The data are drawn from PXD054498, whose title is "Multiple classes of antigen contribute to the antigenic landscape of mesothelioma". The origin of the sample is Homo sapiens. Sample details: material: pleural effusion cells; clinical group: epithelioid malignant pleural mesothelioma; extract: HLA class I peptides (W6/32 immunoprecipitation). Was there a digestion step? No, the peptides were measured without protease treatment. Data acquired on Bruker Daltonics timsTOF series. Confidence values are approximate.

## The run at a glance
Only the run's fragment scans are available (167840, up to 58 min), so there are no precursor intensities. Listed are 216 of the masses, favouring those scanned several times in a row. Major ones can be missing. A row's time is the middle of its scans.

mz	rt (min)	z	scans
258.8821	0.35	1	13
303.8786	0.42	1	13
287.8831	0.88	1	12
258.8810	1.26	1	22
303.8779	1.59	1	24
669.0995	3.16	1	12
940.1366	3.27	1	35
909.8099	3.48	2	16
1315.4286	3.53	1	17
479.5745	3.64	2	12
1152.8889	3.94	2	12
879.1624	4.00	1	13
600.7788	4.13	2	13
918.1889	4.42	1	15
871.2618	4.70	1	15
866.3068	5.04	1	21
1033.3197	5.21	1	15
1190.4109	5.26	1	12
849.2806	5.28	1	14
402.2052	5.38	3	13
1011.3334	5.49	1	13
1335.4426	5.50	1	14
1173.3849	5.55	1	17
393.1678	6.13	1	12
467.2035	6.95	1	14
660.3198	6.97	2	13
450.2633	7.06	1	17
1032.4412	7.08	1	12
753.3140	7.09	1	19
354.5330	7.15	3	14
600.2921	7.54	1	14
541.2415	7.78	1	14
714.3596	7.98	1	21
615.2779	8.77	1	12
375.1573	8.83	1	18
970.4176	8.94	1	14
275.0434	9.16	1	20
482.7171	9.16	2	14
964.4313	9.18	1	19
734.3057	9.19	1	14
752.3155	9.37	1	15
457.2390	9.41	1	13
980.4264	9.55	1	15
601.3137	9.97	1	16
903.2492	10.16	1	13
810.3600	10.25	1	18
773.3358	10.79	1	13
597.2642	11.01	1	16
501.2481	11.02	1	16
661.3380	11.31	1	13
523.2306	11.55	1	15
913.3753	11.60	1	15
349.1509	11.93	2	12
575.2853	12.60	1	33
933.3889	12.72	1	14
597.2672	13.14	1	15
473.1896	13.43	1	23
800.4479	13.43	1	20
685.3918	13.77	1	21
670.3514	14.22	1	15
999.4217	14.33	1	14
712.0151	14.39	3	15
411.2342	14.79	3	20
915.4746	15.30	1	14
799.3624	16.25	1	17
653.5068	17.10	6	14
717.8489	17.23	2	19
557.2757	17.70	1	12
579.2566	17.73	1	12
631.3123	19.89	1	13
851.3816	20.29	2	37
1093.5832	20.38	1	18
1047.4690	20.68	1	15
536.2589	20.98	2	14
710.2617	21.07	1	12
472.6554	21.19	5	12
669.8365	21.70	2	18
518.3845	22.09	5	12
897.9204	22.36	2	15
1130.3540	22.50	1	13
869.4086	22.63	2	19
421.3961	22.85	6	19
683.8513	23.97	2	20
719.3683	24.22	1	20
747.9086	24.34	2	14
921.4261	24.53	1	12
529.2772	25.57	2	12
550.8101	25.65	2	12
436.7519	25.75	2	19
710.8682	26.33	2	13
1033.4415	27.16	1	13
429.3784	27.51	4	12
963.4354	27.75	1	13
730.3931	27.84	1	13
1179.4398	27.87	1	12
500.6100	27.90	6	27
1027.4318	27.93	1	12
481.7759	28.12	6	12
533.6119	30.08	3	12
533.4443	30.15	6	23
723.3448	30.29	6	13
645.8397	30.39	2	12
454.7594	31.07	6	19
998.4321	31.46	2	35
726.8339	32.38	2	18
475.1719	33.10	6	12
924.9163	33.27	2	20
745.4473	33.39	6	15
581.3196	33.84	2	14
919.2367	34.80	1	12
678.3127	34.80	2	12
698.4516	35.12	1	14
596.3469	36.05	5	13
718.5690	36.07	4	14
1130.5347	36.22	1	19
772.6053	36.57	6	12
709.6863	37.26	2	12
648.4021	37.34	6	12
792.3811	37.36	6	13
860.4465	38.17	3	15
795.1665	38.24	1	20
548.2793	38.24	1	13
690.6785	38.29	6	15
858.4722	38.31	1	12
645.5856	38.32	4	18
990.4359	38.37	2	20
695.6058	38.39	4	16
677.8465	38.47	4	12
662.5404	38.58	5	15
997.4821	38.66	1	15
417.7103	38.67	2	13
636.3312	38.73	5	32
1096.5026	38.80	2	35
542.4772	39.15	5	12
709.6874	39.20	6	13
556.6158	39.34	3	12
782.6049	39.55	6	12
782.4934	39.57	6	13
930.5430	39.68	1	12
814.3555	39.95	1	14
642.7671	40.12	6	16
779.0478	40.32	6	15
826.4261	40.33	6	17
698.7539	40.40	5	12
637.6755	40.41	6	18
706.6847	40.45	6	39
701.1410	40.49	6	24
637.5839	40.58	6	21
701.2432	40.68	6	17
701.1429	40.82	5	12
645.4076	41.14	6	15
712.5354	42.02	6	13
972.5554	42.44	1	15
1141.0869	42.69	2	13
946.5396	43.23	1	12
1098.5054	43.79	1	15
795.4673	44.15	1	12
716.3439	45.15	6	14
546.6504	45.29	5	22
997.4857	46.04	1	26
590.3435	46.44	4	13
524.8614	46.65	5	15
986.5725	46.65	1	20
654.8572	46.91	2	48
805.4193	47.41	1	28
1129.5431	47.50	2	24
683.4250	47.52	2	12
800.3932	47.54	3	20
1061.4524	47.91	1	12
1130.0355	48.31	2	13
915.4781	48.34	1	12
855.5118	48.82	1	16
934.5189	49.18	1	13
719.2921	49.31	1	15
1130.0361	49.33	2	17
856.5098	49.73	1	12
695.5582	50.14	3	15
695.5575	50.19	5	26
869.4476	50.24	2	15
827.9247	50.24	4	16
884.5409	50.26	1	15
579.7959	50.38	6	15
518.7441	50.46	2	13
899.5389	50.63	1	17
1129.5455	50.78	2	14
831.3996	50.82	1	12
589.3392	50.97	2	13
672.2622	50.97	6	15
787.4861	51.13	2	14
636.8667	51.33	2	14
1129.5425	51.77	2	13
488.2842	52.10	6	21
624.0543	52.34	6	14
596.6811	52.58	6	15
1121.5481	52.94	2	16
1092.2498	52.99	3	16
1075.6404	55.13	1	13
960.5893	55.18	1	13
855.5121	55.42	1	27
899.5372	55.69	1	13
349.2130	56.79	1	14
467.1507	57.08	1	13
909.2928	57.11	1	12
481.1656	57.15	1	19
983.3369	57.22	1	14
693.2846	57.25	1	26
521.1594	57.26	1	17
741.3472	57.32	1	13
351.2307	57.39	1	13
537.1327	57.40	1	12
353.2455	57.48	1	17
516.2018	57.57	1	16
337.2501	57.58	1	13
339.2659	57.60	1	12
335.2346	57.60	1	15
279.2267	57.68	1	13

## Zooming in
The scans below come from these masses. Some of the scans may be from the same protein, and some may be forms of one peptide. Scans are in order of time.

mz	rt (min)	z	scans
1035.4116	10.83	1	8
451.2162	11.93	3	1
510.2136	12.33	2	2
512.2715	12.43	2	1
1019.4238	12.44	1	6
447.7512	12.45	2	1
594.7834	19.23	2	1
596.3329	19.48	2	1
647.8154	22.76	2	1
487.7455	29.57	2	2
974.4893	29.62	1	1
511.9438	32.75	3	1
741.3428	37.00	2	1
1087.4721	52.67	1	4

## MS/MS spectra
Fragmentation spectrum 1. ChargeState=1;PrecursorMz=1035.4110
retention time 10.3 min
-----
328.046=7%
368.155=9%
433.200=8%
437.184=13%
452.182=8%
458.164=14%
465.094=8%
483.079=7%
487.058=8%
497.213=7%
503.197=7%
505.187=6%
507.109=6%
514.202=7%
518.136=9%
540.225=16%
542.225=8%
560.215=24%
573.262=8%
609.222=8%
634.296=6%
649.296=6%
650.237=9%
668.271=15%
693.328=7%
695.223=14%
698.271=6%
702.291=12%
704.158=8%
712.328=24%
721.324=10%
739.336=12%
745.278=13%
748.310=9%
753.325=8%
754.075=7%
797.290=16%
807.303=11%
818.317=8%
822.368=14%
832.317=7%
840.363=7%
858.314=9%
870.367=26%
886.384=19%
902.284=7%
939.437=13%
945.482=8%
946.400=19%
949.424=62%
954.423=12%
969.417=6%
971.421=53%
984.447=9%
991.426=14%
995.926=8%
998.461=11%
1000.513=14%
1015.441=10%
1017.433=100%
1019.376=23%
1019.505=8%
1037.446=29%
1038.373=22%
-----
Putative peptide: THEQGSVMM[Oxidation]
ID confidence: 60%
Other candidates: THEQGSVM[Oxidation]M [40%]
The site of the modification is ambiguous.
From: Deoxynucleoside triphosphate triphosphohydrolase SAMHD1 (SAMHD1, Q9Y3Z3)
Annotated peaks under the best match:
y(5)	540.225
y(6)	668.271
y(7)	797.290
b(3)	368.155
b(7)	739.336
b(8)	870.367
b(7)-H2O	721.324
precursor-CH4SO	971.421
precursor-H2O	1017.433
internal HEQG	452.182

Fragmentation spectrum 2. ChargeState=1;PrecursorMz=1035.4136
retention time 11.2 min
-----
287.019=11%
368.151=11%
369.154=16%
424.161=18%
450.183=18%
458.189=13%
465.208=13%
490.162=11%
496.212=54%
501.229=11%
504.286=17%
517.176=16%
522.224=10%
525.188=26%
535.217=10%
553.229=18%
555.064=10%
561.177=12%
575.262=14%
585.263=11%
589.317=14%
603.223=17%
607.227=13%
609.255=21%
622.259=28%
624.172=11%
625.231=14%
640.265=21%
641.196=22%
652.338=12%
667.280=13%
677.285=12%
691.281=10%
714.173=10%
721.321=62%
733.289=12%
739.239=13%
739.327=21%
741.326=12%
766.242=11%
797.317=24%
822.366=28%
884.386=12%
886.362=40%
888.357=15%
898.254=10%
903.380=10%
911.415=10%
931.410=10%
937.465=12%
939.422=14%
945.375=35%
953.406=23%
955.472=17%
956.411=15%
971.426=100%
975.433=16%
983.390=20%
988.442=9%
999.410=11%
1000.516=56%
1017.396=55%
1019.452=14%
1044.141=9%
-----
Putative peptide: THEQGSVM[Oxidation]M
ID confidence: 99%
From: Deoxynucleoside triphosphate triphosphohydrolase SAMHD1 (SAMHD1, Q9Y3Z3)
Annotated peaks:
y(7)	797.317
b(3)	368.151
b(4)	496.212
b(5)	553.229
b(6)	640.265
b(7)	739.327
b(8)	886.362
b(5)-H2O	535.217
b(6)-H2O	622.259
b(7)-H2O	721.321
b(8)-CH4SO	822.366
precursor-CH4SO	971.426
precursor-H2O	1017.396

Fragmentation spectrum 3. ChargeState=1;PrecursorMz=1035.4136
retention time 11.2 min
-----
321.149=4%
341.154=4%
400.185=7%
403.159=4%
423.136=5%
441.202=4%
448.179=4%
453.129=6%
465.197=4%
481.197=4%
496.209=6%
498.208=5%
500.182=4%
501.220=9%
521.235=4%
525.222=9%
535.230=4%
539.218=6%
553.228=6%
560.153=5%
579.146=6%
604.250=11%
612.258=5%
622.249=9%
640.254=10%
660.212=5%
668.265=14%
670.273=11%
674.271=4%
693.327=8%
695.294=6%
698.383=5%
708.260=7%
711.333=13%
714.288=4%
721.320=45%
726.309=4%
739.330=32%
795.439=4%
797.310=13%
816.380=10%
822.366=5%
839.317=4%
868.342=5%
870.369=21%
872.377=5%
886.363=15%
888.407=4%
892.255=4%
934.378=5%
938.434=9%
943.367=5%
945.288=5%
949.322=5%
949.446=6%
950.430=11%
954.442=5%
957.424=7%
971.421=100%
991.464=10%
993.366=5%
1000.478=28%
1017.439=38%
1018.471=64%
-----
Same precursor as scan 2 and at about the same time. Recurring here: scan 2's b(4), b(5), b(6), b(7), b(8) and y(7).
Putative peptide: THEQGSVM[Oxidation]M
ID confidence: 95%
From: Deoxynucleoside triphosphate triphosphohydrolase SAMHD1 (SAMHD1, Q9Y3Z3)
Annotated peaks:
y(6)	668.265
y(7)	797.310
y(8)	934.378
b(4)	496.209
b(5)	553.228
b(6)	640.254
b(7)	739.330
b(8)	886.363
y(8)-CH4SO	870.369
b(6)-H2O	622.249
b(7)-H2O	721.320
b(8)-CH4SO	822.366
b(8)-H2O	868.342
a(6)	612.258
a(7)	711.333
precursor-CH4SO	971.421

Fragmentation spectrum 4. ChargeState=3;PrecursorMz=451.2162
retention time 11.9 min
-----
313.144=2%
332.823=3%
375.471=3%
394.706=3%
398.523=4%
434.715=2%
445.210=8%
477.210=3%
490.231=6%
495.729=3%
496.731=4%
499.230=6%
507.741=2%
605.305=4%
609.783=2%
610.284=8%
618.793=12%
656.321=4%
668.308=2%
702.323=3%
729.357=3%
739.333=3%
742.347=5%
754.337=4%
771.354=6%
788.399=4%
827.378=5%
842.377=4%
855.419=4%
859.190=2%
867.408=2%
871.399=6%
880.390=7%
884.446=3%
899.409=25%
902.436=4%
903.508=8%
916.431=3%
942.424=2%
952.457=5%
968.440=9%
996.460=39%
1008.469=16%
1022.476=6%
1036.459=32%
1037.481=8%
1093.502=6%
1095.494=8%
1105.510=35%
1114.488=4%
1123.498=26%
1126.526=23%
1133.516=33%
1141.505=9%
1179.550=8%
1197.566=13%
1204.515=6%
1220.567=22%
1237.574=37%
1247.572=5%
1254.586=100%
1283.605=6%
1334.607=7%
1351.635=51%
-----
Putative peptide: PGASHNRFEHSL
ID confidence: 85%
From: Deoxynucleoside triphosphate triphosphohydrolase SAMHD1 (SAMHD1, Q9Y3Z3)
Annotated peaks:
y(6)	788.399
y(6)^2	394.706
y(7)	902.436
y(9)	1126.526
y(10)	1197.566
y(11)	1254.586
b(4)	313.144
b(8)	867.408
b(9)	996.460
b(10)	1133.516
b(11)	1220.567
y(6)-NH3	771.354
y(7)-H2O	884.446
y(8)-NH3	1022.476
y(10)-H2O	1179.550
y(11)-NH3	1237.574
y(11)-H2O^2	618.793
b(7)-H2O	702.323
a(10)	1105.510
precursor-H2O^3	445.210
precursor	1351.635

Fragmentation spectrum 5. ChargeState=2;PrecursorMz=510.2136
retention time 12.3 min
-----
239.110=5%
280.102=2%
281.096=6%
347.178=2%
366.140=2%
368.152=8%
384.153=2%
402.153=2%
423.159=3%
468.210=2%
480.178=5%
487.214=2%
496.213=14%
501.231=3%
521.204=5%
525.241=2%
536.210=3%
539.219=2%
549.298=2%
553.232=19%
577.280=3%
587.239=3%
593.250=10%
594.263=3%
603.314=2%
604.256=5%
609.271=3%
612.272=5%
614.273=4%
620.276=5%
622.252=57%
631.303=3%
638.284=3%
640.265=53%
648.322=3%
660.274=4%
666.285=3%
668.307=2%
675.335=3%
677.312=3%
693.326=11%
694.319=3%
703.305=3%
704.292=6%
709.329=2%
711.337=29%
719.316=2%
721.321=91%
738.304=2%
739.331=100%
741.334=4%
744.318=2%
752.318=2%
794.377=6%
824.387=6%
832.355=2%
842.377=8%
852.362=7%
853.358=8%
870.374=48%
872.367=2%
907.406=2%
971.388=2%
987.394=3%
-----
Relative to scan 2, the neutral mass is about 15.99 Da lighter. The peaks in common include that scan's b(3), b(4), b(5), b(6) and b(7). Moved by the same mass: that scan's b(8) to 870.374.
Putative peptide: THEQGSVMM
ID confidence: 99%
From: Deoxynucleoside triphosphate triphosphohydrolase SAMHD1 (SAMHD1, Q9Y3Z3)
Annotated peaks:
y(2)	281.096
b(2)	239.110
b(3)	368.152
b(4)	496.213
b(5)	553.232
b(6)	640.265
b(7)	739.331
b(8)	870.374
b(5)-NH3	536.210
b(6)-H2O	622.252
b(7)-H2O	721.321
b(8)-H2O	852.362
b(8)-NH3	853.358
a(4)	468.210
a(5)	525.241
a(6)	612.272
a(7)	711.337
a(8)	842.377
internal EQGS	402.153

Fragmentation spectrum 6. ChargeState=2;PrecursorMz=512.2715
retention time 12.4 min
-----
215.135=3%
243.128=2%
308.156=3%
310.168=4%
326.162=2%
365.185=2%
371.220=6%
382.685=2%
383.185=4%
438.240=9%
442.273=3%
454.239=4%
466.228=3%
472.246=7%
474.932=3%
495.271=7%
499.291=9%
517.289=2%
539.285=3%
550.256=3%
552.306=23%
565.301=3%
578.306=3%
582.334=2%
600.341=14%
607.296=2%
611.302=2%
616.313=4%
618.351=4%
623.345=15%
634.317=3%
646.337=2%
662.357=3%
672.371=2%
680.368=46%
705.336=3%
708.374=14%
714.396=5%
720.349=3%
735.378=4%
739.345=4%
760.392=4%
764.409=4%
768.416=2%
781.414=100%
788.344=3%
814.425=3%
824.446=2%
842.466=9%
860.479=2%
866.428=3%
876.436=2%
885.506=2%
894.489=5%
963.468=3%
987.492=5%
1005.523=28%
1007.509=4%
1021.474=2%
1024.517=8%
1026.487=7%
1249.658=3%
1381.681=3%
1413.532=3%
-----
Putative peptide: EITGAGGKKY
ID confidence: 99%
From: Deoxynucleoside triphosphate triphosphohydrolase SAMHD1 (SAMHD1, Q9Y3Z3)
Annotated peaks:
y(2)	310.168
y(4)	495.271
y(5)	552.306
y(6)	623.345
y(7)	680.368
y(8)	781.414
y(9)	894.489
b(2)	243.128
b(5)	472.246
b(8)	714.396
b(9)	842.466
y(8)-NH3	764.409
y(8)-NH3^2	382.685
b(3)-H2O	326.162
b(4)-H2O	383.185
b(5)-H2O	454.239
b(9)-H2O	824.446
a(2)	215.135

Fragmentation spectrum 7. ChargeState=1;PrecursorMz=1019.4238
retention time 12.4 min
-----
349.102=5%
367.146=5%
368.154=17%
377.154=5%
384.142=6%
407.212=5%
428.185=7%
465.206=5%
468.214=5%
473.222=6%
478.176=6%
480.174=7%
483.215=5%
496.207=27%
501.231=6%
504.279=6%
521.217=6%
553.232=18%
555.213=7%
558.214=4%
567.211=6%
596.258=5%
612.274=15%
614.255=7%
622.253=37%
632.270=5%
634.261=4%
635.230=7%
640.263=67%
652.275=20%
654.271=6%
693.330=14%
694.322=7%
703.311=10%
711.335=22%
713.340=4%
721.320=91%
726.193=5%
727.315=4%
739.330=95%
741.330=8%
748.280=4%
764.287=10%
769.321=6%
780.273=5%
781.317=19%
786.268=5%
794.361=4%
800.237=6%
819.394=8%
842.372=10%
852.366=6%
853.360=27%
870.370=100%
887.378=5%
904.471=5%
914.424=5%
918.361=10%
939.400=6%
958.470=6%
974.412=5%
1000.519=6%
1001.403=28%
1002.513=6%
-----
The same neutral mass as scan 5, in a different charge state and at about the same time. Recurring here: scan 5's b(3), b(4), b(5), b(6), b(7) and b(8).
Putative peptide: THEQGSVMM
ID confidence: 99%
From: Deoxynucleoside triphosphate triphosphohydrolase SAMHD1 (SAMHD1, Q9Y3Z3)
Annotated peaks:
y(6)	652.275
y(7)	781.317
b(3)	368.154
b(4)	496.207
b(5)	553.232
b(6)	640.263
b(7)	739.330
b(8)	870.370
y(6)-H2O	634.261
y(7)-NH3	764.287
b(6)-H2O	622.253
b(7)-H2O	721.320
b(8)-H2O	852.366
a(4)	468.214
a(6)	612.274
a(7)	711.335
a(8)	842.372
precursor-H2O	1001.403

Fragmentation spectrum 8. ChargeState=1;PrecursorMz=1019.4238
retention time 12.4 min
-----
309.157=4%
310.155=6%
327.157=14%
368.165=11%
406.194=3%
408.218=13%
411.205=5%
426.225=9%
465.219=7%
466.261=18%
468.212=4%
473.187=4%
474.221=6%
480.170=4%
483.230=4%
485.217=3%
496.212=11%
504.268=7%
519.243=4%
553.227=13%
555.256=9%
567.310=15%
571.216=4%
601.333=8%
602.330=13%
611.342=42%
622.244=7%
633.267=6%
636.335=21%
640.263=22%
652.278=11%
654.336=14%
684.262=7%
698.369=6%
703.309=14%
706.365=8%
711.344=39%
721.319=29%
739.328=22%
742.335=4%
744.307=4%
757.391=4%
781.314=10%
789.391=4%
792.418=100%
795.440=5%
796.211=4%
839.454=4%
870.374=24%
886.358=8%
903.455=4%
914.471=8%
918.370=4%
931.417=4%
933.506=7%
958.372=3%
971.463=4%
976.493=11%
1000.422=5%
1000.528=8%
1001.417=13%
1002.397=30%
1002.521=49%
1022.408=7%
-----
The same precursor as scan 7 and at about the same time. Recurring here: scan 7's b(4), b(5), b(6), b(7), b(8), y(6) and y(7).
Putative peptide: THEQGSVMM
ID confidence: 99%
From: Deoxynucleoside triphosphate triphosphohydrolase SAMHD1 (SAMHD1, Q9Y3Z3)
Annotated peaks:
y(6)	652.278
y(7)	781.314
y(8)	918.370
b(4)	496.212
b(5)	553.227
b(6)	640.263
b(7)	739.328
b(8)	870.374
b(6)-H2O	622.244
b(7)-H2O	721.319
a(4)	468.212
a(7)	711.344
precursor-H2O	1001.417
precursor-NH3	1002.397

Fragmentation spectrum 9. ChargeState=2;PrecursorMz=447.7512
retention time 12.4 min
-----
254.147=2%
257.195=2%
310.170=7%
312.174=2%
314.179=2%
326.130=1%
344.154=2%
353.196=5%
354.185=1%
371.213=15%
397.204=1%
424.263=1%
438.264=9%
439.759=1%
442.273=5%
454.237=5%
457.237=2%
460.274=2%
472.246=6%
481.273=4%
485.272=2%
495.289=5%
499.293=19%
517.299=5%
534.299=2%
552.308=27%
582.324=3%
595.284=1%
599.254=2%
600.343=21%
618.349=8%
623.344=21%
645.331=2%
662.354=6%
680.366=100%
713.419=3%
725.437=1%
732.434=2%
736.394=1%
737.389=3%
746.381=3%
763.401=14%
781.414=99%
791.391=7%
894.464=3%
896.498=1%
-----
Relative to scan 6, the neutral mass is about 129.04 Da lighter. Shared peaks include scan 6's y(2), y(5), y(6), y(7) and y(8). Moved by the same mass: scan 6's b(9) to 713.419 (b(8) here).
Putative peptide: ITGAGGKKY
ID confidence: 99%
From: Deoxynucleoside triphosphate triphosphohydrolase SAMHD1 (SAMHD1, Q9Y3Z3)
Annotated peaks:
y(2)	310.170
y(3)	438.264
y(4)	495.289
y(5)	552.308
y(6)	623.344
y(6)^2	312.174
y(7)	680.366
y(8)	781.414
b(6)	457.237
b(8)	713.419
y(8)-H2O	763.401
b(3)-H2O	254.147
internal KK	257.195
internal AGGK	314.179

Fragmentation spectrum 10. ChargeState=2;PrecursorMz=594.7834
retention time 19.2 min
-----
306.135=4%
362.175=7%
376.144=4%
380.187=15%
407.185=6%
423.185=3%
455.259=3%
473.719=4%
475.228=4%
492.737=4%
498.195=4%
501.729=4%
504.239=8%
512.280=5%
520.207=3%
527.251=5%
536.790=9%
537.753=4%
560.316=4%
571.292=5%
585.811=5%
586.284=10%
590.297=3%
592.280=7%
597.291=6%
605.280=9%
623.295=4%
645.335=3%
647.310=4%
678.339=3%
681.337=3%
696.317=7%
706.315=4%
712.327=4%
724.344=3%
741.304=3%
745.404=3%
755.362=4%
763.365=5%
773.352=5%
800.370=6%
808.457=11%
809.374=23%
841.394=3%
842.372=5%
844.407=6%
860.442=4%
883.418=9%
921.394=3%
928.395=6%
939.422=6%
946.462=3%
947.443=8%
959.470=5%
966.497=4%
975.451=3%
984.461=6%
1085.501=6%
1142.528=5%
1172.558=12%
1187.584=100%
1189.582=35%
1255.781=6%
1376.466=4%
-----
Putative peptide: ELHPDYKTW
ID confidence: 99%
From: Deoxynucleoside triphosphate triphosphohydrolase SAMHD1 (SAMHD1, Q9Y3Z3)
Annotated peaks:
y(2)	306.135
y(4)	597.291
y(5)	712.327
y(6)	809.374
y(7)	946.462
y(7)^2	473.719
b(3)	380.187
b(5)	592.280
b(7)	883.418
b(8)	984.461
b(8)^2	492.737
y(7)-H2O	928.395
b(3)-H2O	362.175
b(8)-H2O	966.497
precursor-NH3^2	586.284
internal PDY	376.144
internal DYK	407.185
internal PDYK	504.239
internal PDYKT	605.280

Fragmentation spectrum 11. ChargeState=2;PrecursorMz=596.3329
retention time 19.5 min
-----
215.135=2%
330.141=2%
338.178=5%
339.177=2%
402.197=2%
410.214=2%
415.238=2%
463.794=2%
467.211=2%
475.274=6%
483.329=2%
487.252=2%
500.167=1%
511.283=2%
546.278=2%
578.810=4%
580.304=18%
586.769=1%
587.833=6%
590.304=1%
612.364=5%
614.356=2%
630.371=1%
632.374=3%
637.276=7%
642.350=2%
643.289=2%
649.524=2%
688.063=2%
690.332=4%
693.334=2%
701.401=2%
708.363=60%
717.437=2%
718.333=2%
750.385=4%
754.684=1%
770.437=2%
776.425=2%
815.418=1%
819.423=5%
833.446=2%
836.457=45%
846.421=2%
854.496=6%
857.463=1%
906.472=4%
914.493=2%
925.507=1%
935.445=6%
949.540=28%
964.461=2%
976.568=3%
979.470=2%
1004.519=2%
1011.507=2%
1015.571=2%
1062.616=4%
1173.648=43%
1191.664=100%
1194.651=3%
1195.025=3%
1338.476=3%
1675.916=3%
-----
Putative peptide: EILKQIEYR
ID confidence: 99%
From: Deoxynucleoside triphosphate triphosphohydrolase SAMHD1 (SAMHD1, Q9Y3Z3)
Annotated peaks:
y(2)	338.178
y(4)	580.304
y(5)	708.363
y(6)	836.457
y(7)	949.540
y(7)^2	475.274
y(8)	1062.616
b(5)	612.364
b(7)	854.496
y(6)-NH3	819.423
y(6)-NH3^2	410.214
a(2)	215.135
precursor-NH3^2	587.833
precursor	1191.664
internal ILKQ	483.329
y(2) 13C	339.177

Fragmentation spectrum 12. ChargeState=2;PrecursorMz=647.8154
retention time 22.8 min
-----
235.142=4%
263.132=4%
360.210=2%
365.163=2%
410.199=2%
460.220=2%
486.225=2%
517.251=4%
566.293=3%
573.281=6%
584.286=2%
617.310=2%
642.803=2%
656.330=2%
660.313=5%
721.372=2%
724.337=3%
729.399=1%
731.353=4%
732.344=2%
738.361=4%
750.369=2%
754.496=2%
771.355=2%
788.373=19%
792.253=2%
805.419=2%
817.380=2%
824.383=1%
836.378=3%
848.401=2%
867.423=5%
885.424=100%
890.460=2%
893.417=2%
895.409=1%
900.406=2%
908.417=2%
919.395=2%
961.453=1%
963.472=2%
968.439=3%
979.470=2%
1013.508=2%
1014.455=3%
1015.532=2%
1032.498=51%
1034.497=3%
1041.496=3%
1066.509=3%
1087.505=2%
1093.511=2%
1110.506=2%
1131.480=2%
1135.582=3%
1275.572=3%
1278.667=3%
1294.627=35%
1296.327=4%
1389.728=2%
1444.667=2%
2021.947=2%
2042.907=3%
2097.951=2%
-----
Putative peptide: YVFPGASHNRF
ID confidence: 99%
From: Deoxynucleoside triphosphate triphosphohydrolase SAMHD1 (SAMHD1, Q9Y3Z3)
Annotated peaks:
y(4)	573.281
y(5)	660.313
y(6)	731.353
y(7)	788.373
y(8)	885.424
y(9)	1032.498
y(10)^2	566.293
b(2)	263.132
b(3)	410.199
y(7)-NH3	771.355
y(8)-H2O	867.423
y(9)-H2O	1014.455
b(6)-H2O	617.310
a(2)	235.142
precursor	1294.627
y(6) 13C	732.344

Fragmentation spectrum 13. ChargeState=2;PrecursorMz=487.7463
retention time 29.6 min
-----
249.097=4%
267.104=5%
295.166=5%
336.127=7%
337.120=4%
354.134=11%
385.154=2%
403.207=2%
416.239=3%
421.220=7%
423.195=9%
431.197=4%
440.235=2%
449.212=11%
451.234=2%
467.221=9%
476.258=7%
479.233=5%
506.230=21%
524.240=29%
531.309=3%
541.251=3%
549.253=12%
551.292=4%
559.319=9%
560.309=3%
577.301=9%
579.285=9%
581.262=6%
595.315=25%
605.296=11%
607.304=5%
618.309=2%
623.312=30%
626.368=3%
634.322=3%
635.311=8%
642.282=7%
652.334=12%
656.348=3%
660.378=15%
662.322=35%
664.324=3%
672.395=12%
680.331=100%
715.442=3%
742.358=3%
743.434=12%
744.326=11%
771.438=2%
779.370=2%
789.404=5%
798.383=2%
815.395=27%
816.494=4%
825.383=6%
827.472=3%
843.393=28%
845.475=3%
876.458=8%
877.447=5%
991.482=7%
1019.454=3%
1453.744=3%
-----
Putative peptide: EHSLGVGYL
ID confidence: 99%
From: Deoxynucleoside triphosphate triphosphohydrolase SAMHD1 (SAMHD1, Q9Y3Z3)
Annotated peaks:
y(2)	295.166
b(2)	267.104
b(3)	354.134
b(4)	467.221
b(5)	524.240
b(6)	623.312
b(7)	680.331
b(8)	843.393
b(2)-H2O	249.097
b(3)-H2O	336.127
b(4)-H2O	449.212
b(5)-H2O	506.230
b(6)-H2O	605.296
b(7)-H2O	662.322
b(8)-H2O	825.383
a(6)	595.315
a(7)	652.334
a(8)	815.395
precursor-NH3^2	479.233

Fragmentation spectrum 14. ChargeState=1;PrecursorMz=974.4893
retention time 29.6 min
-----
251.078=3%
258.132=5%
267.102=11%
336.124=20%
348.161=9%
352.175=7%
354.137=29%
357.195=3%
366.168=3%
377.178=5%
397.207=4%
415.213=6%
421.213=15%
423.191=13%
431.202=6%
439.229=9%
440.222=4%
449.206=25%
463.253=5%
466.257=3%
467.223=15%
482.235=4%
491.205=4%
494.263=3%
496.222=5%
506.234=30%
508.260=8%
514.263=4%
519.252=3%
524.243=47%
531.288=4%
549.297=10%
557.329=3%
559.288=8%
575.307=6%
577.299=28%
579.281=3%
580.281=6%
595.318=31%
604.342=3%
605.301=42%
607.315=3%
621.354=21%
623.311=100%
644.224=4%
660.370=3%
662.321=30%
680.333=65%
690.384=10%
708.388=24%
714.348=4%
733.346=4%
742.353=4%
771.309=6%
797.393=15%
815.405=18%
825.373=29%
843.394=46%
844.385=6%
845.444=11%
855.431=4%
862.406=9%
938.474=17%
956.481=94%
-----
The same neutral mass as scan 13, in a different charge state and at about the same time. The peaks in common include scan 13's b(2), b(3), b(4), b(5), b(6), b(7) and b(8).
Putative peptide: EHSLGVGYL
ID confidence: 99%
From: Deoxynucleoside triphosphate triphosphohydrolase SAMHD1 (SAMHD1, Q9Y3Z3)
Annotated peaks:
y(6)	621.354
y(7)	708.388
y(8)	845.444
b(2)	267.102
b(3)	354.137
b(4)	467.223
b(5)	524.243
b(6)	623.311
b(7)	680.333
b(8)	843.394
y(7)-H2O	690.384
b(4)-H2O	449.206
b(5)-H2O	506.234
b(6)-H2O	605.301
b(7)-H2O	662.321
b(8)-H2O	825.373
a(4)	439.229
a(6)	595.318
a(8)	815.405
precursor-H2O	956.481
internal GVGY	377.178
b(8) 13C	844.385

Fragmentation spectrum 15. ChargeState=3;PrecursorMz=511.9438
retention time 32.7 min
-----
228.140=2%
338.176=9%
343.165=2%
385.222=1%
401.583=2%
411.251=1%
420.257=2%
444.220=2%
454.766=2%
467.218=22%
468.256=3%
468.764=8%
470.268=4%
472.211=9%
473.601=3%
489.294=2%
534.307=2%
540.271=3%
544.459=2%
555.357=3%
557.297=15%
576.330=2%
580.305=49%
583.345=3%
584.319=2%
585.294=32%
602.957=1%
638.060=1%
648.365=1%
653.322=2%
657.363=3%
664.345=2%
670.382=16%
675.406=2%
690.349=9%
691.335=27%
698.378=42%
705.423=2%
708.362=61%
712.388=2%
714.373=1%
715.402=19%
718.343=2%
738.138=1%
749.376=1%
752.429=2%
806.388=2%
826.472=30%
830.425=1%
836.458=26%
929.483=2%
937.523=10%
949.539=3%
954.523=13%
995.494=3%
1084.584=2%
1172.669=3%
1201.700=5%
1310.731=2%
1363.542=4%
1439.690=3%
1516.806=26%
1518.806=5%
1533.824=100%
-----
Against scan 11, the neutral mass is about 342.16 Da heavier. Recurring here: that scan's y(2), y(4), y(5), y(6) and y(7). Moved by the same mass: scan 11's b(5) to 954.523 (b(8) here).
Putative peptide: DAREILKQIEYR
ID confidence: 99%
From: Deoxynucleoside triphosphate triphosphohydrolase SAMHD1 (SAMHD1, Q9Y3Z3)
Annotated peaks:
y(2)	338.176
y(3)	467.218
y(4)	580.305
y(5)	708.362
y(6)	836.458
y(7)	949.539
y(11)^3	473.601
b(3)	343.165
b(4)	472.211
b(5)	585.294
b(6)	698.378
b(7)	826.472
b(8)	954.523
b(9)^2	534.307
y(5)-H2O	690.349
y(5)-NH3	691.335
b(8)-H2O^2	468.764
a(4)	444.220
a(5)	557.297
a(6)	670.382
precursor	1533.824
internal AR	228.140
internal AREI	470.268

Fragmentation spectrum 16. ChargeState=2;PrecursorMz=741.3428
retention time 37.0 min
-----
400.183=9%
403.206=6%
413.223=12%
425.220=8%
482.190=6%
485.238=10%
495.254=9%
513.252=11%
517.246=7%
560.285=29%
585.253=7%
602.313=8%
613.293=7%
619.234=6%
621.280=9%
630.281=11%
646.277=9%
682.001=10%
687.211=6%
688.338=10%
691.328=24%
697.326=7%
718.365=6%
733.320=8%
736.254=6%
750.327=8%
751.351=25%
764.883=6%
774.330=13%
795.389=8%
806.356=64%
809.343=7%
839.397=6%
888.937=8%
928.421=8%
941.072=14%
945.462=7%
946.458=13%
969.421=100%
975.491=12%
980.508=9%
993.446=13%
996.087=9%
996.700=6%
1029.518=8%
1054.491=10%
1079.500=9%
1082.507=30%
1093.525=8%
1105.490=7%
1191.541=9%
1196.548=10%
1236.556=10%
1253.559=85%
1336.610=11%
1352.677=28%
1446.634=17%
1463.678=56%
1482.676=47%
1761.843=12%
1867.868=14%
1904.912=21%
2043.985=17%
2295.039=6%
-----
Putative peptide: EVGNLYDMFHTR
ID confidence: 99%
From: Deoxynucleoside triphosphate triphosphohydrolase SAMHD1 (SAMHD1, Q9Y3Z3)
Annotated peaks:
y(3)	413.223
y(4)	560.285
y(5)	691.328
y(6)	806.356
y(7)	969.421
y(8)	1082.507
y(9)	1196.548
y(10)	1253.559
b(4)	400.183
b(5)	513.252
y(10)-NH3	1236.556
b(5)-H2O	495.254
b(7)-NH3	774.330

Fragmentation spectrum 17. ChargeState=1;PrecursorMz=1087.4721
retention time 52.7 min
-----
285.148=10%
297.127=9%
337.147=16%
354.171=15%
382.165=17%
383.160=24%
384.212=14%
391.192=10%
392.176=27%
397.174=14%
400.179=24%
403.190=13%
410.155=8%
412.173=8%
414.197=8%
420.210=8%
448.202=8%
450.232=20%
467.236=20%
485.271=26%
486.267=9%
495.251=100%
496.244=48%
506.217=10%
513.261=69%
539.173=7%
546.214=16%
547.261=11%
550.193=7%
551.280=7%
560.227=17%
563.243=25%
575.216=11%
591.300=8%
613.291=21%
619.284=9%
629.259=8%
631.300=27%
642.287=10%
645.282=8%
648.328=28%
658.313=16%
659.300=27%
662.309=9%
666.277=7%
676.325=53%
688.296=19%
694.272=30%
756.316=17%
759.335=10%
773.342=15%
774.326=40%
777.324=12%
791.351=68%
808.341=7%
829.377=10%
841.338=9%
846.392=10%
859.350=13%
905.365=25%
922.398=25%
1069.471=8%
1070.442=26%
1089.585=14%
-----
Against scan 16, this peptide measures about 394.21 Da lighter. Shared peaks include scan 16's b(4) and b(5). Moved by the same mass: that scan's y(5) to 297.127 (y(2) here), y(7) to 575.216 (y(4) here), y(8) to 688.296 (y(5) here), y(10) to 859.350 (y(7) here).
Putative peptide: EVGNLYDMF
ID confidence: 99%
From: Deoxynucleoside triphosphate triphosphohydrolase SAMHD1 (SAMHD1, Q9Y3Z3)
Annotated peaks:
y(2)	297.127
y(4)	575.216
y(5)	688.296
y(7)	859.350
b(4)	400.179
b(5)	513.261
b(6)	676.325
b(7)	791.351
b(8)	922.398
y(7)-H2O	841.338
b(4)-H2O	382.165
b(4)-NH3	383.160
b(5)-H2O	495.251
b(5)-NH3	496.244
b(6)-H2O	658.313
b(6)-NH3	659.300
b(7)-H2O	773.342
b(7)-NH3	774.326
b(8)-NH3	905.365
a(5)	485.271
a(6)	648.328
precursor-H2O	1069.471
precursor-NH3	1070.442
internal NLY	391.192
internal LYD	392.176
internal NLYD	506.217
a(5) 13C	486.267

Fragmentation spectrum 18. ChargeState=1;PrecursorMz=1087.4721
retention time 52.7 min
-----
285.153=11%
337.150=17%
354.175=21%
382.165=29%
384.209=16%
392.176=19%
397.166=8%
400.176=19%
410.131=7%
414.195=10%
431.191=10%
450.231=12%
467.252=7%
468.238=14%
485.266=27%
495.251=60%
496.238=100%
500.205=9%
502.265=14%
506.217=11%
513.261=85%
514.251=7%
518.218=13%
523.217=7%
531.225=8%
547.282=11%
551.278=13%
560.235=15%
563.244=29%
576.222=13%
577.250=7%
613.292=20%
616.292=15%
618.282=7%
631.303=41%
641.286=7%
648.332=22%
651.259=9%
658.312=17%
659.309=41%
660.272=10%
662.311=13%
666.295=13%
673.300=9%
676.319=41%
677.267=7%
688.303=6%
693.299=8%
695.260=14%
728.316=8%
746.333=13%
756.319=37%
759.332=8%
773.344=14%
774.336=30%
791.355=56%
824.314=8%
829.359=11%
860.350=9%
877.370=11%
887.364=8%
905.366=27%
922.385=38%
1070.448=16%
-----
The same precursor as scan 17 and at about the same time. Recurring here: scan 17's b(4), b(5), b(6), b(7), b(8) and y(5).
Putative peptide: EVGNLYDMF
ID confidence: 99%
From: Deoxynucleoside triphosphate triphosphohydrolase SAMHD1 (SAMHD1, Q9Y3Z3)
Annotated peaks:
y(5)	688.303
b(4)	400.176
b(5)	513.261
b(6)	676.319
b(7)	791.355
b(8)	922.385
b(4)-H2O	382.165
b(5)-H2O	495.251
b(5)-NH3	496.238
b(6)-H2O	658.312
b(6)-NH3	659.309
b(7)-H2O	773.344
b(7)-NH3	774.336
b(8)-NH3	905.366
a(5)	485.266
a(6)	648.332
precursor-NH3	1070.448
internal GNL	285.153
internal LYD	392.176
internal YDM	410.131
internal NLYD	506.217
internal LYDM	523.217

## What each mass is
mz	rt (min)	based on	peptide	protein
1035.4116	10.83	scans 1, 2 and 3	THEQGSVM[Oxidation]M	SAMHD1
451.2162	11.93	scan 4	PGASHNRFEHSL	SAMHD1
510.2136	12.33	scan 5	THEQGSVMM	SAMHD1
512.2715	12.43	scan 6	EITGAGGKKY	SAMHD1
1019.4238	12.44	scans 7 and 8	THEQGSVMM	SAMHD1
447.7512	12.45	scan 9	ITGAGGKKY	SAMHD1
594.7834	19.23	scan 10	ELHPDYKTW	SAMHD1
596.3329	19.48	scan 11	EILKQIEYR	SAMHD1
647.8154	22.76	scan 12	YVFPGASHNRF	SAMHD1
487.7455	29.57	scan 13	EHSLGVGYL	SAMHD1
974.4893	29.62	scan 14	EHSLGVGYL	SAMHD1
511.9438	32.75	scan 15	DAREILKQIEYR	SAMHD1
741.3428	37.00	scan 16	EVGNLYDMFHTR	SAMHD1
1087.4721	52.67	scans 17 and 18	EVGNLYDMF	SAMHD1

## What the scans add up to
- Scans 1, 2, 3, 4, 5, 6, 7, 8, 9, 10, 11, 12, 13, 14, 15, 16, 17 and 18: 11 peptides of Deoxynucleoside triphosphate triphosphohydrolase SAMHD1 (SAMHD1, Q9Y3Z3). These scans cover residues 37-45, 155-174, 232-240, 355-366, 398-407 and 440-451 of its 626 residues.